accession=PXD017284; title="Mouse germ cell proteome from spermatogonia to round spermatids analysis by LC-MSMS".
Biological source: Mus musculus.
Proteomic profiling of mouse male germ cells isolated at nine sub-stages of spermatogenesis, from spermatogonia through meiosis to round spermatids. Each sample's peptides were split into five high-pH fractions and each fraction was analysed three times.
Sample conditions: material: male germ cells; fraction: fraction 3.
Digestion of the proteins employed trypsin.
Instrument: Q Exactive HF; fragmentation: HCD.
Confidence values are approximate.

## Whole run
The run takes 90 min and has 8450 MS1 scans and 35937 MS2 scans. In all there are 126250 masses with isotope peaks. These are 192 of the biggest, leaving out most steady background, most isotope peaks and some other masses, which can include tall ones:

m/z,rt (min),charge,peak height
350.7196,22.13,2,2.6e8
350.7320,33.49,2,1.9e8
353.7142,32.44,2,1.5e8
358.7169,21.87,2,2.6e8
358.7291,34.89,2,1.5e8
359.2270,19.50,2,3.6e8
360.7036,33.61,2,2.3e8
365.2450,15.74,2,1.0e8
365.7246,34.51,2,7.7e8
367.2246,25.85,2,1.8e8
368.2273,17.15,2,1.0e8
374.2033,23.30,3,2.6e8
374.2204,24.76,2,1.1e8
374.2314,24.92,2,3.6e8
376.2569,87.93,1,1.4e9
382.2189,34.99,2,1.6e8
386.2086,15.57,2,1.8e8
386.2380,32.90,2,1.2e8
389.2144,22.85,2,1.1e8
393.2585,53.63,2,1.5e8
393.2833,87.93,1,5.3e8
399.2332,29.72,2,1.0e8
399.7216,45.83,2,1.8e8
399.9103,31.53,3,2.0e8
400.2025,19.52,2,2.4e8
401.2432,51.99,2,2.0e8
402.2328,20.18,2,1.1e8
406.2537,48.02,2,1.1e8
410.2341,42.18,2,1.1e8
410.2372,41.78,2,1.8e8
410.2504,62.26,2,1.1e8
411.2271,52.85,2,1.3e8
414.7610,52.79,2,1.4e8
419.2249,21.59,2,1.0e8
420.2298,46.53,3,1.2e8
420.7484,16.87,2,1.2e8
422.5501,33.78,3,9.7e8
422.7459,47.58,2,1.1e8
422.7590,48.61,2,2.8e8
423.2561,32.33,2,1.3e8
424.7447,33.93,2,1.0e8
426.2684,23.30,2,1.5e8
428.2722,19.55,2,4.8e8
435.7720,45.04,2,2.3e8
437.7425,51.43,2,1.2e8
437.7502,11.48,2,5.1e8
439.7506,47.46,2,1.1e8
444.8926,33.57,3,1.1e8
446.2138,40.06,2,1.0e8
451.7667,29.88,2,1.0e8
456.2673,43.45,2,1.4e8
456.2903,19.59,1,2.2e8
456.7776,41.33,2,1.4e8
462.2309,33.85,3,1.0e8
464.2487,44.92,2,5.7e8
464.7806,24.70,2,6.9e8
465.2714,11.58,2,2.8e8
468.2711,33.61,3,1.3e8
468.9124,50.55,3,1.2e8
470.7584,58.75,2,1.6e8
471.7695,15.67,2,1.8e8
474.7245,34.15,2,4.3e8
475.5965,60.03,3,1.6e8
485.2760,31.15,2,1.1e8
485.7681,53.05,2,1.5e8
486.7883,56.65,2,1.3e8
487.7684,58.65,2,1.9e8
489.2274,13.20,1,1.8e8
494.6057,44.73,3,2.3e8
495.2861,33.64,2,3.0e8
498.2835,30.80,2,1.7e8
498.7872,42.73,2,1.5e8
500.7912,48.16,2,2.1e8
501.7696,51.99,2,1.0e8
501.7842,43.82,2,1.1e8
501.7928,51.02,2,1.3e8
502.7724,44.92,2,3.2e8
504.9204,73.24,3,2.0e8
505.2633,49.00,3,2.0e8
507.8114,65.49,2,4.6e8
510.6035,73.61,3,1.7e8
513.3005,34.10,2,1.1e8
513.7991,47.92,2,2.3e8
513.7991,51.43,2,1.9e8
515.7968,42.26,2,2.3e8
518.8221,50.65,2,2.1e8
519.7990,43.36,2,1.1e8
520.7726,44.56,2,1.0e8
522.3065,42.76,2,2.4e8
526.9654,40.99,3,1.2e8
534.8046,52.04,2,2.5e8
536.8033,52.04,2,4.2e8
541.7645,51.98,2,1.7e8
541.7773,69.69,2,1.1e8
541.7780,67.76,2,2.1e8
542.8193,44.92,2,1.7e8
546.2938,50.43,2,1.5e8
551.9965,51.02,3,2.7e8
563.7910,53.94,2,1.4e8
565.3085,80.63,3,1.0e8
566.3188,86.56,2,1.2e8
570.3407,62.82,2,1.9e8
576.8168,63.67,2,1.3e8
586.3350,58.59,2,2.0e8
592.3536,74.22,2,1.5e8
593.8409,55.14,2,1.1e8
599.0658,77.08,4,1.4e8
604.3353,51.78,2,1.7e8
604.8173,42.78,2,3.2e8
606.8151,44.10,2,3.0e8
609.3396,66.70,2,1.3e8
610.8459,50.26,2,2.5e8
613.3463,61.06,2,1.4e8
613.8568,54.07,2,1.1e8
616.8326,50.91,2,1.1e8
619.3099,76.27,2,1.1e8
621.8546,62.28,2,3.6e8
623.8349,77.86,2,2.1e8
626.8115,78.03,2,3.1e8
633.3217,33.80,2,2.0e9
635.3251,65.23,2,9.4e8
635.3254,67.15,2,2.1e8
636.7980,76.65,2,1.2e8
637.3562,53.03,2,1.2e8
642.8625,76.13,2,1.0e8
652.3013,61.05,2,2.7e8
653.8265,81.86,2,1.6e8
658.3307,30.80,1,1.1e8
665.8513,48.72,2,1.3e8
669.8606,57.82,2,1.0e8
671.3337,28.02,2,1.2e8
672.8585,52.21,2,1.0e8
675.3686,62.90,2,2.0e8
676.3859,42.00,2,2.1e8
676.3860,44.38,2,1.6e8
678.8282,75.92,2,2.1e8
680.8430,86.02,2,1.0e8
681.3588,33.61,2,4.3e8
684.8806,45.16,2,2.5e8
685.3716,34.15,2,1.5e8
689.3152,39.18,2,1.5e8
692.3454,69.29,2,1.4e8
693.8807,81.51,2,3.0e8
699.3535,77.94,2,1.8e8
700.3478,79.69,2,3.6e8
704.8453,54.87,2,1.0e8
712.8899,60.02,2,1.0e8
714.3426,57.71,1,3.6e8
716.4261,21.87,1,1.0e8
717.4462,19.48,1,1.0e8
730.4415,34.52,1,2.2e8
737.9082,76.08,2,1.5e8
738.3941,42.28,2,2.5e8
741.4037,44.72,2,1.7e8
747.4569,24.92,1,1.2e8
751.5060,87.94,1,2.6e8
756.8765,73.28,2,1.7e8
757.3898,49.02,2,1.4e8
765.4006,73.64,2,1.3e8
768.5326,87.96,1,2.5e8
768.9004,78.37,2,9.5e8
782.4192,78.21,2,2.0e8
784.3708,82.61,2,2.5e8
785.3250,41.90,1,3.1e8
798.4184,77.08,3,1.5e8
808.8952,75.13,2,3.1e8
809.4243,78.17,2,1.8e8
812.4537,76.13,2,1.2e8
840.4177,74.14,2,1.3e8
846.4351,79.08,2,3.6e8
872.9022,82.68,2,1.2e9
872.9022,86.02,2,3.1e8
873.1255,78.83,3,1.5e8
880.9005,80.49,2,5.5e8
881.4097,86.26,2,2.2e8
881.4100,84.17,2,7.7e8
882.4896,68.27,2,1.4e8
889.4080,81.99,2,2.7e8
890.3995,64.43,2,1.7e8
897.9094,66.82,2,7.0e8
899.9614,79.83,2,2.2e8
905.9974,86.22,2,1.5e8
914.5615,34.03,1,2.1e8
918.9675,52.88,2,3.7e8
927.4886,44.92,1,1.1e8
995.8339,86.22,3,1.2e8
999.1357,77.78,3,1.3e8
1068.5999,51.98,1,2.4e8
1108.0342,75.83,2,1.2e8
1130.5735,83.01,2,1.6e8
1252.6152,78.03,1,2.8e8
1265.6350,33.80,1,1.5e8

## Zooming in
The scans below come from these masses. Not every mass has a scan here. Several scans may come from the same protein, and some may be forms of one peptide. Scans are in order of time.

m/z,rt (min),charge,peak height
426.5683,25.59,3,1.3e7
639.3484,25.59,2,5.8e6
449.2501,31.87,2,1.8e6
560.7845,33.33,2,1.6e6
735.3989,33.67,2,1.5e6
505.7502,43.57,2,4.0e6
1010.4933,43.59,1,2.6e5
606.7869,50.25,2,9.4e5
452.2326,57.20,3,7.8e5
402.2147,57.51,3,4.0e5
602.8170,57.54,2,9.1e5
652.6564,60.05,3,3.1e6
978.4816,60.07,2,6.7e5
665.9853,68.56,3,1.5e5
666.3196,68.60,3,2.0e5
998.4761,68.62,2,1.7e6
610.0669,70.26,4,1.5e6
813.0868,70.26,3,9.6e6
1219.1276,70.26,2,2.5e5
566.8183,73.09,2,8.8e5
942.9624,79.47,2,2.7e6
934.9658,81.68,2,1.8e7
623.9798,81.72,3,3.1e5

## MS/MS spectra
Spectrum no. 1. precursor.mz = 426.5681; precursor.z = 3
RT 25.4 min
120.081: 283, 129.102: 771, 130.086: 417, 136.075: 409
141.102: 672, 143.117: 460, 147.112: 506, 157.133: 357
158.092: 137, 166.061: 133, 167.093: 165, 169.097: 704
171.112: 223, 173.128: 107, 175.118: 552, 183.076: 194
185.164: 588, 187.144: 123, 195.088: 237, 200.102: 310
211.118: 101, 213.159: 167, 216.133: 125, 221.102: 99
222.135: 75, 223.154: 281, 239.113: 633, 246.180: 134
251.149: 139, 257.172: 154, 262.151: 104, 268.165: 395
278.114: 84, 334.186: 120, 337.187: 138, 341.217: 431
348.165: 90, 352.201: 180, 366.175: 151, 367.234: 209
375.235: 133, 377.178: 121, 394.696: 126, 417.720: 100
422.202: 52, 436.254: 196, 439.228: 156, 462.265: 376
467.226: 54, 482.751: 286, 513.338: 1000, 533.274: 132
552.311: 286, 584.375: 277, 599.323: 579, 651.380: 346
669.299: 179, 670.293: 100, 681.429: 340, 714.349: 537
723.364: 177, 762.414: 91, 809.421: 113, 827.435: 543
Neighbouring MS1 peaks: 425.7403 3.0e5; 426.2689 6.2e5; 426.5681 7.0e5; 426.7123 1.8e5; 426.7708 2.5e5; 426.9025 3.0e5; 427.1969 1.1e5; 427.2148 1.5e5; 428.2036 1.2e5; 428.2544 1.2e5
Shortlist:
* VLTHIDHSLSR | 99%
Explained peaks:
120.081: 283 = ?, 129.102: 771 = ?, 130.086: 417 = ?, 136.075: 409 = ?
141.102: 672 = ?, 143.117: 460 = ?, 147.112: 506 = ?, 157.133: 357 = ?
158.092: 137 = y(1)-NH3, 166.061: 133 = ?, 167.093: 165 = ?, 169.097: 704 = ?
171.112: 223 = ?, 173.128: 107 = ?, 175.118: 552 = y(1), 183.076: 194 = ?
185.164: 588 = a(2), 187.144: 123 = ?, 195.088: 237 = ?, 200.102: 310 = ?
211.118: 101 = ?, 213.159: 167 = b(2), 216.133: 125 = ?, 221.102: 99 = ?
222.135: 75 = ?, 223.154: 281 = ?, 239.113: 633 = ?, 246.180: 134 = ?
251.149: 139 = ?, 257.172: 154 = ?, 262.151: 104 = y(2), 268.165: 395 = ?
278.114: 84 = ?, 334.186: 120 = ?, 337.187: 138 = ?, 341.217: 431 = ?
348.165: 90 = ?, 352.201: 180 = ?, 366.175: 151 = internal-HID, 367.234: 209 = ?
375.235: 133 = y(3), 377.178: 121 = ?, 394.696: 126 = ?, 417.720: 100 = ?
422.202: 52 = ?, 436.254: 196 = ?, 439.228: 156 = ?, 462.265: 376 = y(4)
467.226: 54 = internal-THID, 482.751: 286 = y(8) 2+, 513.338: 1000 = ?, 533.274: 132 = y(9) 2+
552.311: 286 = ?, 584.375: 277 = ?, 599.323: 579 = y(5), 651.380: 346 = ?
669.299: 179 = ?, 670.293: 100 = ?, 681.429: 340 = ?, 714.349: 537 = y(6)
723.364: 177 = ?, 762.414: 91 = ?, 809.421: 113 = y(7)-H2O, 827.435: 543 = y(7)
Further peaks fit a co-eluting peptide: VAPAPAVVK/2 at m/z 426.27, with y(1) 147.11, b(2) 171.11, y(2) 246.18, b(3) 268.17, b(5) 436.25, y(5) 513.34, y(6) 584.38, y(7) 681.43

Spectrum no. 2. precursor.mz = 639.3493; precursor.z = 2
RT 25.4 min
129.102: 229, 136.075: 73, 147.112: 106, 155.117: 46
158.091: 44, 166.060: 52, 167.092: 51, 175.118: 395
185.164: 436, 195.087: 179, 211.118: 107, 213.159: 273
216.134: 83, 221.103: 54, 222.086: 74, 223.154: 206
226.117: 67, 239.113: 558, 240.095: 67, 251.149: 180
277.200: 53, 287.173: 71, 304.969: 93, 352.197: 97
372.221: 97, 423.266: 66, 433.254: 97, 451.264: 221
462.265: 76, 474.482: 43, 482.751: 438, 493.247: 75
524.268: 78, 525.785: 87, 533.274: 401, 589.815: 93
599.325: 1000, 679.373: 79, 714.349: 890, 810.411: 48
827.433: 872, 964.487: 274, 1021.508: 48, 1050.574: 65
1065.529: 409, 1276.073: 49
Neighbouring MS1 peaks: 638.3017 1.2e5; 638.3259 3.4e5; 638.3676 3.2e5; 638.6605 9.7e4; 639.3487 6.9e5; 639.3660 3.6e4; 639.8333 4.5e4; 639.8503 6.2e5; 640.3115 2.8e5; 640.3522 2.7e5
The same neutral mass as scan 1, in a different charge state and at about the same time. Recurring here: scan 1's b(2), y(1), y(4), y(5), y(6), y(7), y(8) 2+ and y(9) 2+.
Shortlist:
* VLTHIDHSLSR | 99%
Explained peaks:
129.102: 229 = ?, 136.075: 73 = ?, 147.112: 106 = ?, 155.117: 46 = ?
158.091: 44 = y(1)-NH3, 166.060: 52 = ?, 167.092: 51 = ?, 175.118: 395 = y(1)
185.164: 436 = a(2), 195.087: 179 = ?, 211.118: 107 = internal-TH-CO, 213.159: 273 = b(2)
216.134: 83 = ?, 221.103: 54 = internal-TH-H2O, 222.086: 74 = ?, 223.154: 206 = internal-HI-CO
226.117: 67 = ?, 239.113: 558 = internal-TH, 240.095: 67 = ?, 251.149: 180 = internal-HI
277.200: 53 = ?, 287.173: 71 = ?, 304.969: 93 = ?, 352.197: 97 = internal-LTH
372.221: 97 = ?, 423.266: 66 = ?, 433.254: 97 = b(4)-H2O, 451.264: 221 = b(4)
462.265: 76 = y(4), 474.482: 43 = ?, 482.751: 438 = y(8) 2+, 493.247: 75 = ?
524.268: 78 = y(9)-H2O 2+, 525.785: 87 = ?, 533.274: 401 = y(9) 2+, 589.815: 93 = y(10) 2+
599.325: 1000 = y(5), 679.373: 79 = b(6), 714.349: 890 = y(6), 810.411: 48 = y(7)-NH3
827.433: 872 = y(7), 964.487: 274 = y(8), 1021.508: 48 = ?, 1050.574: 65 = ?
1065.529: 409 = y(9), 1276.073: 49 = ?

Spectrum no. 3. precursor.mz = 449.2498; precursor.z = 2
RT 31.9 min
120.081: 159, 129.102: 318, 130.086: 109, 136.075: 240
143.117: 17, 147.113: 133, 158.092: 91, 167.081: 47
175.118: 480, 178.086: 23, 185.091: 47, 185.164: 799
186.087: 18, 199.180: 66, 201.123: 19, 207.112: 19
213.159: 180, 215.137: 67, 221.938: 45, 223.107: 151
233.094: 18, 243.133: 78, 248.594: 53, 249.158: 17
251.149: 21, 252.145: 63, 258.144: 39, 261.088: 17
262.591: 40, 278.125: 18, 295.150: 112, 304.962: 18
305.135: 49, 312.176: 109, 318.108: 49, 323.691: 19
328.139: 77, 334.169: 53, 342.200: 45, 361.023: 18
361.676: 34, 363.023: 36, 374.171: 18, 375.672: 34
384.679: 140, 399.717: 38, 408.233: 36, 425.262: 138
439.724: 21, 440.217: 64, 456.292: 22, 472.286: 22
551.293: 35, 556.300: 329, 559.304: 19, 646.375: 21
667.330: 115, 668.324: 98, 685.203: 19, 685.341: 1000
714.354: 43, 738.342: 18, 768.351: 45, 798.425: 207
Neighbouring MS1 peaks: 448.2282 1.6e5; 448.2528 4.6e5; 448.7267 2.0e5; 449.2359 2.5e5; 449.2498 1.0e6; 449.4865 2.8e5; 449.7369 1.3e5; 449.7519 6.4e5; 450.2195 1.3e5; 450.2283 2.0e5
Shortlist:
* VIEMLHR | 99%
Explained peaks:
120.081: 159 = ?, 129.102: 318 = ?, 130.086: 109 = ?, 136.075: 240 = ?
143.117: 17 = ?, 147.113: 133 = ?, 158.092: 91 = y(1)-NH3, 167.081: 47 = ?
175.118: 480 = y(1), 178.086: 23 = ?, 185.091: 47 = ?, 185.164: 799 = a(2)
186.087: 18 = ?, 199.180: 66 = ?, 201.123: 19 = ?, 207.112: 19 = ?
213.159: 180 = b(2), 215.137: 67 = internal-IE-CO, 221.938: 45 = ?, 223.107: 151 = ?
233.094: 18 = internal-EM-CO, 243.133: 78 = internal-IE, 248.594: 53 = ?, 249.158: 17 = ?
251.149: 21 = internal-LH, 252.145: 63 = ?, 258.144: 39 = ?, 261.088: 17 = internal-EM
262.591: 40 = ?, 278.125: 18 = ?, 295.150: 112 = y(2)-NH3, 304.962: 18 = ?
305.135: 49 = ?, 312.176: 109 = y(2), 318.108: 49 = ?, 323.691: 19 = ?
328.139: 77 = ?, 334.169: 53 = y(5)-H2O 2+, 342.200: 45 = b(3), 361.023: 18 = ?
361.676: 34 = ?, 363.023: 36 = ?, 374.171: 18 = internal-IEM, 375.672: 34 = ?
384.679: 140 = ?, 399.717: 38 = y(6) 2+, 408.233: 36 = y(3)-NH3, 425.262: 138 = y(3)
439.724: 21 = ?, 440.217: 64 = ?, 456.292: 22 = ?, 472.286: 22 = ?
551.293: 35 = ?, 556.300: 329 = y(4), 559.304: 19 = ?, 646.375: 21 = ?
667.330: 115 = y(5)-H2O, 668.324: 98 = ?, 685.203: 19 = ?, 685.341: 1000 = y(5)
714.354: 43 = ?, 738.342: 18 = ?, 768.351: 45 = ?, 798.425: 207 = y(6)

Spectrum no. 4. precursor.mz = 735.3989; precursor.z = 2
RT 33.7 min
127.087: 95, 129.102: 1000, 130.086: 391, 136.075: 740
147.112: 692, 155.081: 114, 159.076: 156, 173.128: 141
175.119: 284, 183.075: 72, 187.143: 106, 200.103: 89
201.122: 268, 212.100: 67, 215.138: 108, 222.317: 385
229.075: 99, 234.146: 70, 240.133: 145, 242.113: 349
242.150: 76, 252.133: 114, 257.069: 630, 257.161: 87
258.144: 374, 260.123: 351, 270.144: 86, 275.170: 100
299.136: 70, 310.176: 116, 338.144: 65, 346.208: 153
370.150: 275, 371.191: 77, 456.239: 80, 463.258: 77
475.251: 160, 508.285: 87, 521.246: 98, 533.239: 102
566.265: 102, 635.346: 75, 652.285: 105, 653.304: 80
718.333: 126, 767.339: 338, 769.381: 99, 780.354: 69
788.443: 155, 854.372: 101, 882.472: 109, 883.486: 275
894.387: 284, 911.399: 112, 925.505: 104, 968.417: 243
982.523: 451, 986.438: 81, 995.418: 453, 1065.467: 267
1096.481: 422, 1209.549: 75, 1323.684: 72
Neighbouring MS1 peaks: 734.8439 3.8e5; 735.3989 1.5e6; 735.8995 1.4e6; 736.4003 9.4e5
Shortlist:
* LSSTVGHSLIEAQK | 99%
Explained peaks:
127.087: 95 = ?, 129.102: 1000 = y(1)-H2O, 130.086: 391 = y(1)-NH3, 136.075: 740 = ?
147.112: 692 = y(1), 155.081: 114 = ?, 159.076: 156 = ?, 173.128: 141 = a(2)
175.119: 284 = ?, 183.075: 72 = ?, 187.143: 106 = ?, 200.103: 89 = ?
201.122: 268 = b(2), 212.100: 67 = ?, 215.138: 108 = ?, 222.317: 385 = ?
229.075: 99 = ?, 234.146: 70 = ?, 240.133: 145 = ?, 242.113: 349 = ?
242.150: 76 = ?, 252.133: 114 = ?, 257.069: 630 = ?, 257.161: 87 = y(2)-H2O
258.144: 374 = y(2)-NH3, 260.123: 351 = ?, 270.144: 86 = b(3)-H2O, 275.170: 100 = y(2)
299.136: 70 = ?, 310.176: 116 = ?, 338.144: 65 = ?, 346.208: 153 = y(3)
370.150: 275 = ?, 371.191: 77 = b(4)-H2O, 456.239: 80 = ?, 463.258: 77 = y(8) 2+
475.251: 160 = y(4), 508.285: 87 = ?, 521.246: 98 = ?, 533.239: 102 = ?
566.265: 102 = ?, 635.346: 75 = y(12) 2+, 652.285: 105 = ?, 653.304: 80 = ?
718.333: 126 = ?, 767.339: 338 = ?, 769.381: 99 = b(8), 780.354: 69 = ?
788.443: 155 = y(7), 854.372: 101 = ?, 882.472: 109 = b(9), 883.486: 275 = ?
894.387: 284 = ?, 911.399: 112 = ?, 925.505: 104 = y(8), 968.417: 243 = ?
982.523: 451 = y(9), 986.438: 81 = ?, 995.418: 453 = ?, 1065.467: 267 = ?
1096.481: 422 = ?, 1209.549: 75 = ?, 1323.684: 72 = b(13)
Further peaks fit a co-eluting peptide: TGTLTTNQMSVC[Carbamidomethyl]R/2 at m/z 734.84, with b(2) 159.08, y(1) 175.12, b(3) 260.12, y(4) 521.25, y(5) 652.29, y(7) 894.39, y(9) 1096.48

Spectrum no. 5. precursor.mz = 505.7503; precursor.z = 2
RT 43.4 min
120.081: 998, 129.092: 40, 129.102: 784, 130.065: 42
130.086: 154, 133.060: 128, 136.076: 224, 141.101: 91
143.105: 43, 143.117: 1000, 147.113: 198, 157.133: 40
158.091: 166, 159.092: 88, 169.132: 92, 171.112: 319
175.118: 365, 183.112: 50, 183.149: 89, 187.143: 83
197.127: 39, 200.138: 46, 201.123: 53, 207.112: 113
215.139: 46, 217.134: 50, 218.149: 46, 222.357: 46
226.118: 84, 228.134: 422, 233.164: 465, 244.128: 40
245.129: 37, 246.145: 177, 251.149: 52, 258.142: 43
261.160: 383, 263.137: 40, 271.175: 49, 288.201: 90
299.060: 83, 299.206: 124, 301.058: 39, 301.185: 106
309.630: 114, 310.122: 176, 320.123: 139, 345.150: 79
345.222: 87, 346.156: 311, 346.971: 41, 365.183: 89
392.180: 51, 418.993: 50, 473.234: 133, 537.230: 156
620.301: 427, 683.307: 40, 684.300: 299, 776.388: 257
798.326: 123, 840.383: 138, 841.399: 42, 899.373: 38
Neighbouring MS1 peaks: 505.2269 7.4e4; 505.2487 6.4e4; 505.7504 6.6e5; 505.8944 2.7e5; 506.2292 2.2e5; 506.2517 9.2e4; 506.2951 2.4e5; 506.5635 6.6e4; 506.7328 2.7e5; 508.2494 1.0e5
Shortlist:
* GIGVFGDM[Oxidation]AK | 99%
Explained peaks:
120.081: 998 = immonium F, 129.092: 40 = ?, 129.102: 784 = y(1)-H2O, 130.065: 42 = ?
130.086: 154 = y(1)-NH3, 133.060: 128 = ?, 136.076: 224 = ?, 141.101: 91 = ?
143.105: 43 = ?, 143.117: 1000 = a(2), 147.113: 198 = y(1), 157.133: 40 = ?
158.091: 166 = ?, 159.092: 88 = ?, 169.132: 92 = ?, 171.112: 319 = b(2)
175.118: 365 = ?, 183.112: 50 = ?, 183.149: 89 = ?, 187.143: 83 = ?
197.127: 39 = ?, 200.138: 46 = a(3), 201.123: 53 = y(2)-NH3, 207.112: 113 = ?
215.139: 46 = ?, 217.134: 50 = ?, 218.149: 46 = y(2), 222.357: 46 = ?
226.118: 84 = ?, 228.134: 422 = b(3), 233.164: 465 = ?, 244.128: 40 = ?
245.129: 37 = ?, 246.145: 177 = ?, 251.149: 52 = ?, 258.142: 43 = ?
261.160: 383 = ?, 263.137: 40 = ?, 271.175: 49 = ?, 288.201: 90 = ?
299.060: 83 = ?, 299.206: 124 = ?, 301.058: 39 = ?, 301.185: 106 = y(3)-CH4SO
309.630: 114 = ?, 310.122: 176 = ?, 320.123: 139 = internal-FGD, 345.150: 79 = ?
345.222: 87 = ?, 346.156: 311 = ?, 346.971: 41 = ?, 365.183: 89 = y(3)
392.180: 51 = ?, 418.993: 50 = ?, 473.234: 133 = y(5)-CH4SO, 537.230: 156 = y(5)
620.301: 427 = y(6)-CH4SO, 683.307: 40 = ?, 684.300: 299 = y(6), 776.388: 257 = y(8)-CH4SO
798.326: 123 = ?, 840.383: 138 = y(8), 841.399: 42 = ?, 899.373: 38 = ?

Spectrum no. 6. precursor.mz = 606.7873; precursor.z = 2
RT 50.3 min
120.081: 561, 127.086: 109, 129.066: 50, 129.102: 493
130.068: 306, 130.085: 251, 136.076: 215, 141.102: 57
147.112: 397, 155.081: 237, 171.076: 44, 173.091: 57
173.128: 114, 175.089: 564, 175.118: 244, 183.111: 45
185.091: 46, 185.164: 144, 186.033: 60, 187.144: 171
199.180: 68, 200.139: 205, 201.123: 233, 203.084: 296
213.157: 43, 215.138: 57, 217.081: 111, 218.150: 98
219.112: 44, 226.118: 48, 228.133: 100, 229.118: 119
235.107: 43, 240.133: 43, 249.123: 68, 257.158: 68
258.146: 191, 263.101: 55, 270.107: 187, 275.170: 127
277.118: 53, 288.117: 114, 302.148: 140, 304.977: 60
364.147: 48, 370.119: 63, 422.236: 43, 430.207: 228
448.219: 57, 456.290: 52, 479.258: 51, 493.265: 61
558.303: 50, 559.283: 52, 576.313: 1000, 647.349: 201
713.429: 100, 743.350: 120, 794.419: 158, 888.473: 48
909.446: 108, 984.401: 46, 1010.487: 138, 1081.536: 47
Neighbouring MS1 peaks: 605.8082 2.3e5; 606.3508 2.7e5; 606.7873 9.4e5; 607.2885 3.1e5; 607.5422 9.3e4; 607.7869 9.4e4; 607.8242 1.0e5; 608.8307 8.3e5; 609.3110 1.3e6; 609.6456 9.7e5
Shortlist:
* MATDFAPGFQK | 99%
Explained peaks:
120.081: 561 = immonium F, 127.086: 109 = internal-PG-CO, 129.066: 50 = ?, 129.102: 493 = y(1)-H2O
130.068: 306 = ?, 130.085: 251 = y(1)-NH3, 136.076: 215 = ?, 141.102: 57 = ?
147.112: 397 = y(1), 155.081: 237 = internal-PG, 171.076: 44 = ?, 173.091: 57 = internal-AT
173.128: 114 = ?, 175.089: 564 = a(2), 175.118: 244 = ?, 183.111: 45 = ?
185.091: 46 = ?, 185.164: 144 = ?, 186.033: 60 = ?, 187.144: 171 = ?
199.180: 68 = ?, 200.139: 205 = ?, 201.123: 233 = ?, 203.084: 296 = b(2)
213.157: 43 = ?, 215.138: 57 = ?, 217.081: 111 = internal-TD, 218.150: 98 = ?
219.112: 44 = internal-FA, 226.118: 48 = internal-APG, 228.133: 100 = ?, 229.118: 119 = ?
235.107: 43 = internal-DF-CO, 240.133: 43 = ?, 249.123: 68 = ?, 257.158: 68 = y(2)-H2O
258.146: 191 = y(2)-NH3, 263.101: 55 = internal-DF, 270.107: 187 = internal-ATD-H2O, 275.170: 127 = y(2)
277.118: 53 = ?, 288.117: 114 = internal-ATD, 302.148: 140 = internal-PGF, 304.977: 60 = ?
364.147: 48 = internal-TDF, 370.119: 63 = ?, 422.236: 43 = y(3), 430.207: 228 = internal-PGFQ
448.219: 57 = ?, 456.290: 52 = ?, 479.258: 51 = y(4), 493.265: 61 = ?
558.303: 50 = ?, 559.283: 52 = y(5)-NH3, 576.313: 1000 = y(5), 647.349: 201 = y(6)
713.429: 100 = ?, 743.350: 120 = ?, 794.419: 158 = y(7), 888.473: 48 = ?
909.446: 108 = y(8), 984.401: 46 = ?, 1010.487: 138 = y(9), 1081.536: 47 = y(10)

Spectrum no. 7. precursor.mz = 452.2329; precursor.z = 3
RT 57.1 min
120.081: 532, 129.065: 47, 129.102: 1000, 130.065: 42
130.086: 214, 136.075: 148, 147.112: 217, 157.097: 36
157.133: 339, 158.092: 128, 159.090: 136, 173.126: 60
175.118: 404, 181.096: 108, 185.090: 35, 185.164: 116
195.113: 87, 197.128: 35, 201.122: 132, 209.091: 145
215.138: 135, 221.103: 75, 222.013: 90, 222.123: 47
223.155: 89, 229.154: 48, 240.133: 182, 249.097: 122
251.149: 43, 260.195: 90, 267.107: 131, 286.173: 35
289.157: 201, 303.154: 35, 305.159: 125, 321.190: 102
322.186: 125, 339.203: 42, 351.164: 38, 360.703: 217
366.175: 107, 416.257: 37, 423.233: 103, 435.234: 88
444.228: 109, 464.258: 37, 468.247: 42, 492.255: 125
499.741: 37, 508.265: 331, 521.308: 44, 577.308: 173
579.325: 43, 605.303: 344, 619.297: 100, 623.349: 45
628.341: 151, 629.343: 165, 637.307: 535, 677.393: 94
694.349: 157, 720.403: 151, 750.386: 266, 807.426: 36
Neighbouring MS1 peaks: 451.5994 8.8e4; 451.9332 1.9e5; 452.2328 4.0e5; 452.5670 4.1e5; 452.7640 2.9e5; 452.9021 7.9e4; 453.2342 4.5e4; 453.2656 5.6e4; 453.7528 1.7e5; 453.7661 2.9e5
Shortlist:
* [Gln->pyro-Glu]-QKVEHIEWFR | 99%
Explained peaks:
120.081: 532 = immonium F, 129.065: 47 = ?, 129.102: 1000 = ?, 130.065: 42 = ?
130.086: 214 = ?, 136.075: 148 = ?, 147.112: 217 = ?, 157.097: 36 = ?
157.133: 339 = ?, 158.092: 128 = y(1)-NH3, 159.090: 136 = immonium W, 173.126: 60 = ?
175.118: 404 = y(1), 181.096: 108 = ?, 185.090: 35 = ?, 185.164: 116 = ?
195.113: 87 = ?, 197.128: 35 = ?, 201.122: 132 = ?, 209.091: 145 = ?
215.138: 135 = ?, 221.103: 75 = ?, 222.013: 90 = ?, 222.123: 47 = b(2)-H2O
223.155: 89 = ?, 229.154: 48 = ?, 240.133: 182 = b(2), 249.097: 122 = ?
251.149: 43 = ?, 260.195: 90 = ?, 267.107: 131 = ?, 286.173: 35 = ?
289.157: 201 = ?, 303.154: 35 = b(5) 2+, 305.159: 125 = y(2)-NH3, 321.190: 102 = b(3)-H2O
322.186: 125 = y(2), 339.203: 42 = b(3), 351.164: 38 = ?, 360.703: 217 = ?
366.175: 107 = internal-VEH, 416.257: 37 = ?, 423.233: 103 = ?, 435.234: 88 = ?
444.228: 109 = y(6) 2+, 464.258: 37 = ?, 468.247: 42 = b(4), 492.255: 125 = ?
499.741: 37 = y(7)-H2O 2+, 508.265: 331 = y(3), 521.308: 44 = ?, 577.308: 173 = a(5)
579.325: 43 = ?, 605.303: 344 = b(5), 619.297: 100 = y(4)-H2O, 623.349: 45 = ?
628.341: 151 = ?, 629.343: 165 = ?, 637.307: 535 = y(4), 677.393: 94 = ?
694.349: 157 = ?, 720.403: 151 = ?, 750.386: 266 = y(5), 807.426: 36 = ?

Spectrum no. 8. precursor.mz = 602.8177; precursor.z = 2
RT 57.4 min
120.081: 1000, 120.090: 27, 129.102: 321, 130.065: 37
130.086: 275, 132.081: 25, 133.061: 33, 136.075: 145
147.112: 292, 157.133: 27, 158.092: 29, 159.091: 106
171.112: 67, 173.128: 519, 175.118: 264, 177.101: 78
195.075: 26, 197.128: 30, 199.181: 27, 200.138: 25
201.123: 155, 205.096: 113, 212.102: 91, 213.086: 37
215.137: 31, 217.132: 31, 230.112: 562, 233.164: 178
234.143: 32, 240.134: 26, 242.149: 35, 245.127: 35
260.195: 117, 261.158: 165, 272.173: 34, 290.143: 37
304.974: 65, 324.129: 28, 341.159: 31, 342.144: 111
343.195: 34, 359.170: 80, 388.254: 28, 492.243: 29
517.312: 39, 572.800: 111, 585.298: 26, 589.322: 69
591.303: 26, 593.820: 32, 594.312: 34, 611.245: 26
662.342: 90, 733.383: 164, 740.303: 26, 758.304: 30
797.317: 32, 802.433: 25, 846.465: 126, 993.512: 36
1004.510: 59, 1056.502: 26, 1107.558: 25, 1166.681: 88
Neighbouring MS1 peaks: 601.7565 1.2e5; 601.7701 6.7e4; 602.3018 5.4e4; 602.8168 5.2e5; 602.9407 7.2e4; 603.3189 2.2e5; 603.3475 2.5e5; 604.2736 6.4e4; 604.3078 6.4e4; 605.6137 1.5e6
Shortlist:
* NPFLAAVTTN[Deamidated]R | 99%
Explained peaks:
120.081: 1000 = immonium F, 120.090: 27 = ?, 129.102: 321 = ?, 130.065: 37 = ?
130.086: 275 = ?, 132.081: 25 = ?, 133.061: 33 = ?, 136.075: 145 = ?
147.112: 292 = ?, 157.133: 27 = ?, 158.092: 29 = y(1)-NH3, 159.091: 106 = ?
171.112: 67 = ?, 173.128: 519 = ?, 175.118: 264 = y(1), 177.101: 78 = ?
195.075: 26 = b(2)-NH3, 197.128: 30 = ?, 199.181: 27 = ?, 200.138: 25 = ?
201.123: 155 = ?, 205.096: 113 = ?, 212.102: 91 = b(2), 213.086: 37 = ?
215.137: 31 = ?, 217.132: 31 = ?, 230.112: 562 = ?, 233.164: 178 = ?
234.143: 32 = ?, 240.134: 26 = ?, 242.149: 35 = internal-AAV, 245.127: 35 = ?
260.195: 117 = ?, 261.158: 165 = ?, 272.173: 34 = ?, 290.143: 37 = y(2)
304.974: 65 = ?, 324.129: 28 = ?, 341.159: 31 = b(3)-H2O, 342.144: 111 = b(3)-NH3
343.195: 34 = internal-AAVT, 359.170: 80 = b(3), 388.254: 28 = ?, 492.243: 29 = y(4)
517.312: 39 = ?, 572.800: 111 = ?, 585.298: 26 = ?, 589.322: 69 = ?
591.303: 26 = y(5), 593.820: 32 = p-H2O 2+, 594.312: 34 = p-NH3 2+, 611.245: 26 = ?
662.342: 90 = y(6), 733.383: 164 = y(7), 740.303: 26 = ?, 758.304: 30 = ?
797.317: 32 = ?, 802.433: 25 = ?, 846.465: 126 = y(8), 993.512: 36 = ?
1004.510: 59 = ?, 1056.502: 26 = ?, 1107.558: 25 = ?, 1166.681: 88 = ?

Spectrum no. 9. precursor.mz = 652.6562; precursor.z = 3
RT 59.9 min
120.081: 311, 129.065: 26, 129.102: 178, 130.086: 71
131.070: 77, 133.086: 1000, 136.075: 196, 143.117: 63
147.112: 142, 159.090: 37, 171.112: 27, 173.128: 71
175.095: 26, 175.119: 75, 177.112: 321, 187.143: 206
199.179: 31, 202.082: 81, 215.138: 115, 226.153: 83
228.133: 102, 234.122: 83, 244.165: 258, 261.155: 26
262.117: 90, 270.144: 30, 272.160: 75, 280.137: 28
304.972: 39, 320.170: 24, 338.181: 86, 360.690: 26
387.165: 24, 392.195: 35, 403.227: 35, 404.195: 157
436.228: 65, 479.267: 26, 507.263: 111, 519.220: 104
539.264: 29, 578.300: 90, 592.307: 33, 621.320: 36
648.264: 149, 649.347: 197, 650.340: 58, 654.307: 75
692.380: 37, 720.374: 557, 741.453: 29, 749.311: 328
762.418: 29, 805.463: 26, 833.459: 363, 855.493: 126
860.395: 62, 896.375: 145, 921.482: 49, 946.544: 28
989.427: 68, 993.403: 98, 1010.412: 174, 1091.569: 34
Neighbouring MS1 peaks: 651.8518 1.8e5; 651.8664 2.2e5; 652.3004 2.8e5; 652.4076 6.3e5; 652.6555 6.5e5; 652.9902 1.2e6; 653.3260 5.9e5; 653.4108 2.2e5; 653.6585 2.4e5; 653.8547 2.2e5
Shortlist:
* VQAHAAAALINFTEDC[Carbamidomethyl]PK | 99%
Explained peaks:
120.081: 311 = immonium F, 129.065: 26 = ?, 129.102: 178 = y(1)-H2O, 130.086: 71 = y(1)-NH3
131.070: 77 = ?, 133.086: 1000 = ?, 136.075: 196 = ?, 143.117: 63 = ?
147.112: 142 = y(1), 159.090: 37 = ?, 171.112: 27 = ?, 173.128: 71 = ?
175.095: 26 = ?, 175.119: 75 = ?, 177.112: 321 = ?, 187.143: 206 = ?
199.179: 31 = ?, 202.082: 81 = ?, 215.138: 115 = ?, 226.153: 83 = y(2)-H2O
228.133: 102 = b(2), 234.122: 83 = internal-NF-CO, 244.165: 258 = y(2), 261.155: 26 = ?
262.117: 90 = internal-NF, 270.144: 30 = ?, 272.160: 75 = ?, 280.137: 28 = internal-AHA
304.972: 39 = ?, 320.170: 24 = ?, 338.181: 86 = ?, 360.690: 26 = b(8) 2+
387.165: 24 = y(3)-NH3, 392.195: 35 = ?, 403.227: 35 = ?, 404.195: 157 = y(3)
436.228: 65 = b(4), 479.267: 26 = a(5), 507.263: 111 = b(5), 519.220: 104 = y(4)
539.264: 29 = ?, 578.300: 90 = b(6), 592.307: 33 = ?, 621.320: 36 = ?
648.264: 149 = y(5), 649.347: 197 = b(7), 650.340: 58 = ?, 654.307: 75 = y(11) 2+
692.380: 37 = a(8), 720.374: 557 = b(8), 741.453: 29 = ?, 749.311: 328 = y(6)
762.418: 29 = ?, 805.463: 26 = a(9), 833.459: 363 = b(9), 855.493: 126 = ?
860.395: 62 = ?, 896.375: 145 = y(7), 921.482: 49 = ?, 946.544: 28 = b(10)
989.427: 68 = ?, 993.403: 98 = y(8)-NH3, 1010.412: 174 = y(8), 1091.569: 34 = ?

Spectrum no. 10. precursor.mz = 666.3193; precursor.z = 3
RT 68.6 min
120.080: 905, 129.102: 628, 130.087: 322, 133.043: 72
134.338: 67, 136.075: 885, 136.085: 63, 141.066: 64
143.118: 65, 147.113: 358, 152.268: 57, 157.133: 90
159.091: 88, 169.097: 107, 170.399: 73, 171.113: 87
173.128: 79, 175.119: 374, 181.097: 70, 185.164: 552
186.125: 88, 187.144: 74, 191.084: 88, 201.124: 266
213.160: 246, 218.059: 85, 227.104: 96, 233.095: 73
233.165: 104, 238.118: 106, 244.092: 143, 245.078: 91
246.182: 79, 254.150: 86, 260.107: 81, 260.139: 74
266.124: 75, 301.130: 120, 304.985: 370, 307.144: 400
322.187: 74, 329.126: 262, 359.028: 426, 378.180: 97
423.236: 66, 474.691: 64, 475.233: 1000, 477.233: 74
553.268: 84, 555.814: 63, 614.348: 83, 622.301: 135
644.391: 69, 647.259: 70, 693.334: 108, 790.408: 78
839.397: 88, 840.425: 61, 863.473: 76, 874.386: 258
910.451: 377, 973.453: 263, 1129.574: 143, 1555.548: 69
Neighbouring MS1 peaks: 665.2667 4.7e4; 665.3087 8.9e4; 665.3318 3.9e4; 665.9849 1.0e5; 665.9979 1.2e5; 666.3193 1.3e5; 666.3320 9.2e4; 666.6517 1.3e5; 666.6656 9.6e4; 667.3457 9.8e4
Shortlist:
* VLGSGSLVSMQDEAFPAC[Carbamidomethyl]K picked at isotope +1 | 90%
Explained peaks:
120.080: 905 = immonium F, 129.102: 628 = y(1)-H2O, 130.087: 322 = y(1)-NH3, 133.043: 72 = immonium C(cam)
134.338: 67 = ?, 136.075: 885 = ?, 136.085: 63 = ?, 141.066: 64 = ?
143.118: 65 = ?, 147.113: 358 = y(1), 152.268: 57 = ?, 157.133: 90 = ?
159.091: 88 = ?, 169.097: 107 = ?, 170.399: 73 = ?, 171.113: 87 = ?
173.128: 79 = ?, 175.119: 374 = ?, 181.097: 70 = ?, 185.164: 552 = a(2)
186.125: 88 = ?, 187.144: 74 = ?, 191.084: 88 = ?, 201.124: 266 = ?
213.160: 246 = b(2), 218.059: 85 = ?, 227.104: 96 = ?, 233.095: 73 = ?
233.165: 104 = ?, 238.118: 106 = y(4) 2+, 244.092: 143 = ?, 245.078: 91 = ?
246.182: 79 = ?, 254.150: 86 = ?, 260.107: 81 = ?, 260.139: 74 = ?
266.124: 75 = ?, 301.130: 120 = ?, 304.985: 370 = ?, 307.144: 400 = y(2)
322.187: 74 = ?, 329.126: 262 = internal-PAC[Carbamidomethyl], 359.028: 426 = ?, 378.180: 97 = y(3)
423.236: 66 = ?, 474.691: 64 = ?, 475.233: 1000 = y(4), 477.233: 74 = ?
553.268: 84 = ?, 555.814: 63 = ?, 614.348: 83 = b(7), 622.301: 135 = y(5)
644.391: 69 = ?, 647.259: 70 = ?, 693.334: 108 = y(6), 790.408: 78 = ?
839.397: 88 = ?, 840.425: 61 = ?, 863.473: 76 = ?, 874.386: 258 = ?
910.451: 377 = ?, 973.453: 263 = ?, 1129.574: 143 = ?, 1555.548: 69 = ?

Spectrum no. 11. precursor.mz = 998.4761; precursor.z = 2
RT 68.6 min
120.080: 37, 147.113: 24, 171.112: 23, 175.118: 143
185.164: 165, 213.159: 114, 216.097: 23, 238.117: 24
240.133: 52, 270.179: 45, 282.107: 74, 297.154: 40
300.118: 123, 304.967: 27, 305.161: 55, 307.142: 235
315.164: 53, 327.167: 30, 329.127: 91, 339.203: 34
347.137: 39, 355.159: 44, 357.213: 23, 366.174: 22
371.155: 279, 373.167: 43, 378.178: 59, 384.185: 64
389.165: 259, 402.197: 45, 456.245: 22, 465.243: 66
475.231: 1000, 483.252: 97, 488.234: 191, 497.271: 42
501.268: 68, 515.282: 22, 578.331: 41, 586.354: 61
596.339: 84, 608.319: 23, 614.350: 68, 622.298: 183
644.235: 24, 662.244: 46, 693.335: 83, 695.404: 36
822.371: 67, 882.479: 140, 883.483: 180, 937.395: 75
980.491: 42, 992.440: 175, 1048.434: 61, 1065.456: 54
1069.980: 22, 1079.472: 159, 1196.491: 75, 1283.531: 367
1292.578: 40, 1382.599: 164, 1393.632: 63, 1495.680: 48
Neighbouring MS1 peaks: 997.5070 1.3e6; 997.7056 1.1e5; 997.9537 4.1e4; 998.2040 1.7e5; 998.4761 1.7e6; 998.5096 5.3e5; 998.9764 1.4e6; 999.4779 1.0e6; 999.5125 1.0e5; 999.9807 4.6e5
Shortlist:
* VLGSGSLVSMQDEAFPAC[Carbamidomethyl]K | 99%
Explained peaks:
120.080: 37 = immonium F, 147.113: 24 = y(1), 171.112: 23 = internal-LG, 175.118: 143 = ?
185.164: 165 = a(2), 213.159: 114 = b(2), 216.097: 23 = ?, 238.117: 24 = ?
240.133: 52 = ?, 270.179: 45 = b(3), 282.107: 74 = ?, 297.154: 40 = ?
300.118: 123 = ?, 304.967: 27 = ?, 305.161: 55 = ?, 307.142: 235 = y(2)
315.164: 53 = internal-LGSG, 327.167: 30 = ?, 329.127: 91 = internal-PAC[Carbamidomethyl], 339.203: 34 = b(4)-H2O
347.137: 39 = internal-SMQ, 355.159: 44 = ?, 357.213: 23 = b(4), 366.174: 22 = ?
371.155: 279 = ?, 373.167: 43 = ?, 378.178: 59 = y(3), 384.185: 64 = ?
389.165: 259 = ?, 402.197: 45 = ?, 456.245: 22 = ?, 465.243: 66 = ?
475.231: 1000 = y(4), 483.252: 97 = b(6)-H2O, 488.234: 191 = ?, 497.271: 42 = ?
501.268: 68 = b(6), 515.282: 22 = ?, 578.331: 41 = ?, 586.354: 61 = a(7)
596.339: 84 = b(7)-H2O, 608.319: 23 = ?, 614.350: 68 = b(7), 622.298: 183 = y(5)
644.235: 24 = ?, 662.244: 46 = ?, 693.335: 83 = y(6), 695.404: 36 = b(8)-H2O
822.371: 67 = y(7), 882.479: 140 = ?, 883.483: 180 = ?, 937.395: 75 = y(8)
980.491: 42 = ?, 992.440: 175 = ?, 1048.434: 61 = y(9)-NH3, 1065.456: 54 = y(9)
1069.980: 22 = ?, 1079.472: 159 = ?, 1196.491: 75 = y(10), 1283.531: 367 = y(11)
1292.578: 40 = ?, 1382.599: 164 = y(12), 1393.632: 63 = ?, 1495.680: 48 = y(13)

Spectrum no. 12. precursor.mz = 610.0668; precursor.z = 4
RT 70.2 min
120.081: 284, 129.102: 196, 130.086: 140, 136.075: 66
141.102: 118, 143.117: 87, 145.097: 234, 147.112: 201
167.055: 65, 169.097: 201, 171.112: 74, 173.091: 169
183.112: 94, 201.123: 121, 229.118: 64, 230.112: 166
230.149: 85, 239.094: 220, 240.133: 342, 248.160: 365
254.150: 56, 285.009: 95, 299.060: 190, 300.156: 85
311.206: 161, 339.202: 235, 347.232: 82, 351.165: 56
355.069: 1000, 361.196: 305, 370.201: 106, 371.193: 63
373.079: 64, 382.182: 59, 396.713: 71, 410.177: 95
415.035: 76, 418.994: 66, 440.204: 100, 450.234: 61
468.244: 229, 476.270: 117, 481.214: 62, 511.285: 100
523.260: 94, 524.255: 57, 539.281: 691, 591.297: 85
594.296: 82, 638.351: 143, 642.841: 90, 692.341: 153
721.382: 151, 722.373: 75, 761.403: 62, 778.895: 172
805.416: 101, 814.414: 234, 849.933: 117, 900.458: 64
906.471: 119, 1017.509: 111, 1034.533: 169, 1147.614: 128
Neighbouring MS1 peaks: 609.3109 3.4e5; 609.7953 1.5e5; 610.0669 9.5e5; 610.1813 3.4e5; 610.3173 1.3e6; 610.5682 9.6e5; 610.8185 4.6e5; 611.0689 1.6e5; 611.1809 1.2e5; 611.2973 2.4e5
Shortlist:
* PAAVEAVTAAGSQHIQTLTDEVTK | 99%
Explained peaks:
120.081: 284 = ?, 129.102: 196 = y(1)-H2O, 130.086: 140 = y(1)-NH3, 136.075: 66 = ?
141.102: 118 = a(2), 143.117: 87 = internal-AV-CO, 145.097: 234 = internal-TA-CO, 147.112: 201 = y(1)
167.055: 65 = ?, 169.097: 201 = b(2), 171.112: 74 = internal-AV, 173.091: 169 = internal-TA
183.112: 94 = internal-VT-H2O, 201.123: 121 = internal-VT, 229.118: 64 = internal-VE, 230.112: 166 = internal-QT
230.149: 85 = y(2)-H2O, 239.094: 220 = ?, 240.133: 342 = b(3), 248.160: 365 = y(2)
254.150: 56 = ?, 285.009: 95 = ?, 299.060: 190 = ?, 300.156: 85 = internal-AVE
311.206: 161 = a(4), 339.202: 235 = b(4), 347.232: 82 = ?, 351.165: 56 = ?
355.069: 1000 = ?, 361.196: 305 = ?, 370.201: 106 = ?, 371.193: 63 = internal-AAVE
373.079: 64 = ?, 382.182: 59 = ?, 396.713: 71 = ?, 410.177: 95 = internal-GSQH
415.035: 76 = ?, 418.994: 66 = ?, 440.204: 100 = ?, 450.234: 61 = b(5)-H2O
468.244: 229 = b(5), 476.270: 117 = y(4), 481.214: 62 = ?, 511.285: 100 = a(6)
523.260: 94 = ?, 524.255: 57 = ?, 539.281: 691 = b(6), 591.297: 85 = y(5)
594.296: 82 = ?, 638.351: 143 = b(7), 642.841: 90 = y(11) 2+, 692.341: 153 = y(6)
721.382: 151 = b(8)-H2O, 722.373: 75 = ?, 761.403: 62 = ?, 778.895: 172 = y(14) 2+
805.416: 101 = ?, 814.414: 234 = y(15) 2+, 849.933: 117 = y(16) 2+, 900.458: 64 = y(17) 2+
906.471: 119 = y(8), 1017.509: 111 = y(9)-NH3, 1034.533: 169 = y(9), 1147.614: 128 = y(10)

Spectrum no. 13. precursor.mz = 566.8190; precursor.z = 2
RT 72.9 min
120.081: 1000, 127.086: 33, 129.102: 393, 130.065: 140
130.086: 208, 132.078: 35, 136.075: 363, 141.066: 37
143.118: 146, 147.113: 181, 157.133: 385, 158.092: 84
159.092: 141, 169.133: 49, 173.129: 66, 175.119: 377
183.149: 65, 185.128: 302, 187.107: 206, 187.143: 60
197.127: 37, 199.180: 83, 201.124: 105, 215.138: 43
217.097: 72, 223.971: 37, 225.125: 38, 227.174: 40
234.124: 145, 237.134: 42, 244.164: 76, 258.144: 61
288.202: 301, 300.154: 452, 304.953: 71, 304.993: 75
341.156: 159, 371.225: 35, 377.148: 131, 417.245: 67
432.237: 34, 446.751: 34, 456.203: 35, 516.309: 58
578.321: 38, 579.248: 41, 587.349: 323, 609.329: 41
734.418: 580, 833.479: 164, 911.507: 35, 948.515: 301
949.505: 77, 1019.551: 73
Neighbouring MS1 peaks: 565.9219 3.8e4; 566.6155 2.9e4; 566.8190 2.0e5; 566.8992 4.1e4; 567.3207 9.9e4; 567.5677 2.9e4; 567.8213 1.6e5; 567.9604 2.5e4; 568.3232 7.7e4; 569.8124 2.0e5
Shortlist:
* LADVFAVELR | 99%
Explained peaks:
120.081: 1000 = immonium F, 127.086: 33 = ?, 129.102: 393 = ?, 130.065: 140 = ?
130.086: 208 = ?, 132.078: 35 = ?, 136.075: 363 = ?, 141.066: 37 = ?
143.118: 146 = ?, 147.113: 181 = ?, 157.133: 385 = a(2), 158.092: 84 = y(1)-NH3
159.092: 141 = ?, 169.133: 49 = ?, 173.129: 66 = ?, 175.119: 377 = y(1)
183.149: 65 = ?, 185.128: 302 = b(2), 187.107: 206 = ?, 187.143: 60 = ?
197.127: 37 = ?, 199.180: 83 = ?, 201.124: 105 = ?, 215.138: 43 = ?
217.097: 72 = ?, 223.971: 37 = ?, 225.125: 38 = ?, 227.174: 40 = ?
234.124: 145 = ?, 237.134: 42 = ?, 244.164: 76 = ?, 258.144: 61 = ?
288.202: 301 = y(2), 300.154: 452 = b(3), 304.953: 71 = ?, 304.993: 75 = ?
341.156: 159 = ?, 371.225: 35 = ?, 377.148: 131 = ?, 417.245: 67 = y(3)
432.237: 34 = ?, 446.751: 34 = ?, 456.203: 35 = ?, 516.309: 58 = y(4)
578.321: 38 = ?, 579.248: 41 = ?, 587.349: 323 = y(5), 609.329: 41 = ?
734.418: 580 = y(6), 833.479: 164 = y(7), 911.507: 35 = ?, 948.515: 301 = y(8)
949.505: 77 = ?, 1019.551: 73 = y(9)

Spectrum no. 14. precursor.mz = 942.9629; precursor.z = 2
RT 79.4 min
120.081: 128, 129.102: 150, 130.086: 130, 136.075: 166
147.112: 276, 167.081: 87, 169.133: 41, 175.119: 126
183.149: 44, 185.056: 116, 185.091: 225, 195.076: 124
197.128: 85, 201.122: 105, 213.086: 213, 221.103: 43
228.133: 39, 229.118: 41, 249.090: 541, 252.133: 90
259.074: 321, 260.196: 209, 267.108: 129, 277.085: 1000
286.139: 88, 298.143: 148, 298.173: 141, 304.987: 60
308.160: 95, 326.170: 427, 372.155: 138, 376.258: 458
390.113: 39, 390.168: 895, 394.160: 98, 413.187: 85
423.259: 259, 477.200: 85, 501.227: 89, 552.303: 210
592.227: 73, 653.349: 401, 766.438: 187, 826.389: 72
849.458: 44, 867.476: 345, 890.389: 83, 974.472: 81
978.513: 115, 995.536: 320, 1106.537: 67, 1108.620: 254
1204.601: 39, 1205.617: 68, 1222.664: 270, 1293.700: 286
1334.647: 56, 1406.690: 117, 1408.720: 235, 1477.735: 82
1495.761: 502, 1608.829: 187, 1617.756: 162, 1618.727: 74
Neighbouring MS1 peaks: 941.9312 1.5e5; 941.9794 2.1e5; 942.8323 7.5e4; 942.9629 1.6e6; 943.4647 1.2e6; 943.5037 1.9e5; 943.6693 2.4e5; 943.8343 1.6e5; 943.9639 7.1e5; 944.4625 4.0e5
Shortlist:
* M[Oxidation]ELSDANLQTLTEYLK | 99%
Explained peaks:
120.081: 128 = ?, 129.102: 150 = y(1)-H2O, 130.086: 130 = y(1)-NH3, 136.075: 166 = immonium Y
147.112: 276 = y(1), 167.081: 87 = ?, 169.133: 41 = ?, 175.119: 126 = ?
183.149: 44 = ?, 185.056: 116 = ?, 185.091: 225 = ?, 195.076: 124 = ?
197.128: 85 = ?, 201.122: 105 = internal-LS, 213.086: 213 = b(2)-CH4SO, 221.103: 43 = ?
228.133: 39 = internal-NL, 229.118: 41 = ?, 249.090: 541 = a(2), 252.133: 90 = ?
259.074: 321 = b(2)-H2O, 260.196: 209 = y(2), 267.108: 129 = ?, 277.085: 1000 = b(2)
286.139: 88 = ?, 298.143: 148 = ?, 298.173: 141 = ?, 304.987: 60 = ?
308.160: 95 = ?, 326.170: 427 = b(3)-CH4SO, 372.155: 138 = b(3)-H2O, 376.258: 458 = ?
390.113: 39 = ?, 390.168: 895 = b(3), 394.160: 98 = internal-TEY, 413.187: 85 = ?
423.259: 259 = y(3), 477.200: 85 = b(4), 501.227: 89 = ?, 552.303: 210 = y(4)
592.227: 73 = b(5), 653.349: 401 = y(5), 766.438: 187 = y(6), 826.389: 72 = b(8)-CH4SO
849.458: 44 = ?, 867.476: 345 = y(7), 890.389: 83 = b(8), 974.472: 81 = ?
978.513: 115 = y(8)-NH3, 995.536: 320 = y(8), 1106.537: 67 = ?, 1108.620: 254 = y(9)
1204.601: 39 = ?, 1205.617: 68 = ?, 1222.664: 270 = y(10), 1293.700: 286 = y(11)
1334.647: 56 = ?, 1406.690: 117 = ?, 1408.720: 235 = y(12), 1477.735: 82 = ?
1495.761: 502 = y(13), 1608.829: 187 = y(14), 1617.756: 162 = ?, 1618.727: 74 = ?

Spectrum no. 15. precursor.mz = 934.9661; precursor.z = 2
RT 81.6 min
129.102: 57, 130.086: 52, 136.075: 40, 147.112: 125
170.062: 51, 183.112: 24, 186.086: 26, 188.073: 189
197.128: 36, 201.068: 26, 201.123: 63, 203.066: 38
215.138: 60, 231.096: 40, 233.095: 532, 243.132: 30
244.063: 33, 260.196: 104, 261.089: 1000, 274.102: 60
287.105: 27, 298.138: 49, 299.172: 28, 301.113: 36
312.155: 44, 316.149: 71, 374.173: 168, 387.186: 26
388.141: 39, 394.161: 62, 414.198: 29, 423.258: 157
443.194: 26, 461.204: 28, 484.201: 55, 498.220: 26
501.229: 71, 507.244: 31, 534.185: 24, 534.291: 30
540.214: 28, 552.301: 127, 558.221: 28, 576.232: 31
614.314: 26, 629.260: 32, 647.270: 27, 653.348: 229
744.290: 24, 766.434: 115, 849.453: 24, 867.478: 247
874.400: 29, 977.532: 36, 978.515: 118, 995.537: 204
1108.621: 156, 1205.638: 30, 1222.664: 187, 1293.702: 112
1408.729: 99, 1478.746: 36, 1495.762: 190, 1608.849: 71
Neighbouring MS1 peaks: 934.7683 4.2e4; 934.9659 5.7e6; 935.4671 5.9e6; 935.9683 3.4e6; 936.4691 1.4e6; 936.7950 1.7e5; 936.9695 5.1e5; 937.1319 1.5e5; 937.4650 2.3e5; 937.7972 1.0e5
Compared with scan 14, the neutral mass is about 15.99 Da lighter. The peaks in common include scan 14's y(7), y(8), y(9), y(10), y(11), y(12), y(13) and y(14). Moved by the same mass: scan 14's b(2) to 261.09, b(3) to 374.17, b(4) to 461.20, b(5) to 576.23, b(8) to 874.40.
Shortlist:
* MELSDANLQTLTEYLK | 99%
Explained peaks:
129.102: 57 = y(1)-H2O, 130.086: 52 = y(1)-NH3, 136.075: 40 = immonium Y, 147.112: 125 = y(1)
170.062: 51 = ?, 183.112: 24 = internal-LS-H2O, 186.086: 26 = internal-AN, 188.073: 189 = ?
197.128: 36 = internal-TL-H2O, 201.068: 26 = ?, 201.123: 63 = internal-LS, 203.066: 38 = internal-SD
215.138: 60 = internal-TL, 231.096: 40 = internal-TE, 233.095: 532 = a(2), 243.132: 30 = internal-EL
244.063: 33 = ?, 260.196: 104 = y(2), 261.089: 1000 = b(2), 274.102: 60 = internal-SDA
287.105: 27 = ?, 298.138: 49 = internal-LSD-H2O, 299.172: 28 = internal-ANL, 301.113: 36 = internal-DAN
312.155: 44 = ?, 316.149: 71 = internal-LSD, 374.173: 168 = b(3), 387.186: 26 = internal-LSDA
388.141: 39 = ?, 394.161: 62 = internal-TEY, 414.198: 29 = internal-DANL, 423.258: 157 = y(3)
443.194: 26 = b(4)-H2O, 461.204: 28 = b(4), 484.201: 55 = ?, 498.220: 26 = ?
501.229: 71 = ?, 507.244: 31 = internal-LTEY, 534.185: 24 = ?, 534.291: 30 = y(4)-H2O
540.214: 28 = ?, 552.301: 127 = y(4), 558.221: 28 = b(5)-H2O, 576.232: 31 = b(5)
614.314: 26 = ?, 629.260: 32 = b(6)-H2O, 647.270: 27 = b(6), 653.348: 229 = y(5)
744.290: 24 = b(7)-NH3, 766.434: 115 = y(6), 849.453: 24 = ?, 867.478: 247 = y(7)
874.400: 29 = b(8), 977.532: 36 = y(8)-H2O, 978.515: 118 = y(8)-NH3, 995.537: 204 = y(8)
1108.621: 156 = y(9), 1205.638: 30 = y(10)-NH3, 1222.664: 187 = y(10), 1293.702: 112 = y(11)
1408.729: 99 = y(12), 1478.746: 36 = ?, 1495.762: 190 = y(13), 1608.849: 71 = y(14)

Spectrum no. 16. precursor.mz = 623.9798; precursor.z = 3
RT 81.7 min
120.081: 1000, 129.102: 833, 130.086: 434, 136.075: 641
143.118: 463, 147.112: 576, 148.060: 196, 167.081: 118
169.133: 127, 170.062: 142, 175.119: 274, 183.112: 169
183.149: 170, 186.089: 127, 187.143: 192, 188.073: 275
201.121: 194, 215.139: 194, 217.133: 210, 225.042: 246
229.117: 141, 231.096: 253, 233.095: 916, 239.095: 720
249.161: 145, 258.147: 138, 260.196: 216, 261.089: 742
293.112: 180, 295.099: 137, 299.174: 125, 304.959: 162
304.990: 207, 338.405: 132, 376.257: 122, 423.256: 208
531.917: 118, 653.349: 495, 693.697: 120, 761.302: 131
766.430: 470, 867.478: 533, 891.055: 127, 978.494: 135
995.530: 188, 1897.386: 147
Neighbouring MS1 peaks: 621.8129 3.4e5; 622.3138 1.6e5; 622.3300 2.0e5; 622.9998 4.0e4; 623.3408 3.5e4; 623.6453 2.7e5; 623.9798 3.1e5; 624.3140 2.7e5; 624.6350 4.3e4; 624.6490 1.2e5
Shortlist:
* MELSDANLQTLTEYLK picked at isotope +1 | 99%
Explained peaks:
120.081: 1000 = ?, 129.102: 833 = y(1)-H2O, 130.086: 434 = y(1)-NH3, 136.075: 641 = immonium Y
143.118: 463 = ?, 147.112: 576 = y(1), 148.060: 196 = ?, 167.081: 118 = ?
169.133: 127 = ?, 170.062: 142 = ?, 175.119: 274 = ?, 183.112: 169 = internal-LS-H2O
183.149: 170 = ?, 186.089: 127 = ?, 187.143: 192 = internal-TL-CO, 188.073: 275 = ?
201.121: 194 = internal-LS, 215.139: 194 = internal-TL, 217.133: 210 = ?, 225.042: 246 = ?
229.117: 141 = ?, 231.096: 253 = internal-TE, 233.095: 916 = a(2), 239.095: 720 = ?
249.161: 145 = ?, 258.147: 138 = ?, 260.196: 216 = y(2), 261.089: 742 = b(2)
293.112: 180 = internal-EY, 295.099: 137 = ?, 299.174: 125 = ?, 304.959: 162 = ?
304.990: 207 = ?, 338.405: 132 = ?, 376.257: 122 = ?, 423.256: 208 = y(3)
531.917: 118 = ?, 653.349: 495 = y(5), 693.697: 120 = ?, 761.302: 131 = b(7)
766.430: 470 = y(6), 867.478: 533 = y(7), 891.055: 127 = ?, 978.494: 135 = ?
995.530: 188 = y(8), 1897.386: 147 = ?

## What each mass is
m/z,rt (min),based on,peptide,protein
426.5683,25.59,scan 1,VLTHIDHSLSR,Mars1
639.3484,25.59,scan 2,VLTHIDHSLSR,Mars1
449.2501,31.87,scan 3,VIEMLHR,Nup98
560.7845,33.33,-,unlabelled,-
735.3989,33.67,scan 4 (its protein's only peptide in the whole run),LSSTVGHSLIEAQK,Hdac4 (rests on one peptide)
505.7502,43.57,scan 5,GIGVFGDM[Oxidation]AK,Mars1
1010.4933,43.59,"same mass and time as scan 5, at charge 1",GIGVFGDM[Oxidation]AK,Mars1
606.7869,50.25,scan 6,MATDFAPGFQK,Ipo5
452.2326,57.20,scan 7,[Gln->pyro-Glu]-QKVEHIEWFR,Mrps31
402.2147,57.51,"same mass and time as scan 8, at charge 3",NPFLAAVTTN[Deamidated]R,Por
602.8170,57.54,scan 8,NPFLAAVTTN[Deamidated]R,Por
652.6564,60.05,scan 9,VQAHAAAALINFTEDC[Carbamidomethyl]PK,Ipo5
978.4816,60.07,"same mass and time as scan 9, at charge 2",VQAHAAAALINFTEDC[Carbamidomethyl]PK,Ipo5
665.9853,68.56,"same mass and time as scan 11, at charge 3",VLGSGSLVSMQDEAFPAC[Carbamidomethyl]K,Map1s
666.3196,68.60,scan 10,VLGSGSLVSMQDEAFPAC[Carbamidomethyl]K picked at isotope +1,Map1s
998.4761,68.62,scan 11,VLGSGSLVSMQDEAFPAC[Carbamidomethyl]K,Map1s
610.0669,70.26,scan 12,PAAVEAVTAAGSQHIQTLTDEVTK,Mars1
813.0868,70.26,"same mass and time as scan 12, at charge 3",PAAVEAVTAAGSQHIQTLTDEVTK,Mars1
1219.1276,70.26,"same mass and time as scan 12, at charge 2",PAAVEAVTAAGSQHIQTLTDEVTK,Mars1
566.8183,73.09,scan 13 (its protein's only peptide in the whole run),LADVFAVELR,Mageb11 (rests on one peptide)
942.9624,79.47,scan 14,M[Oxidation]ELSDANLQTLTEYLK,Cse1l
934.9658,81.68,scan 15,MELSDANLQTLTEYLK,Cse1l
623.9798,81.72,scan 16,MELSDANLQTLTEYLK picked at isotope +1,Cse1l

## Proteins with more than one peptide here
- Scans 1, 2, 5 and 12: 3 peptides of Methionine--tRNA ligase, cytoplasmic (Mars1, Q68FL6). These scans cover residues 120-130, 601-610 and 830-853 of its 902 residues.
- Scans 6 and 9: 2 peptides of Importin-5 (Ipo5, Q8BKC5). These scans cover residues 426-436 and 458-475 of its 1097 residues.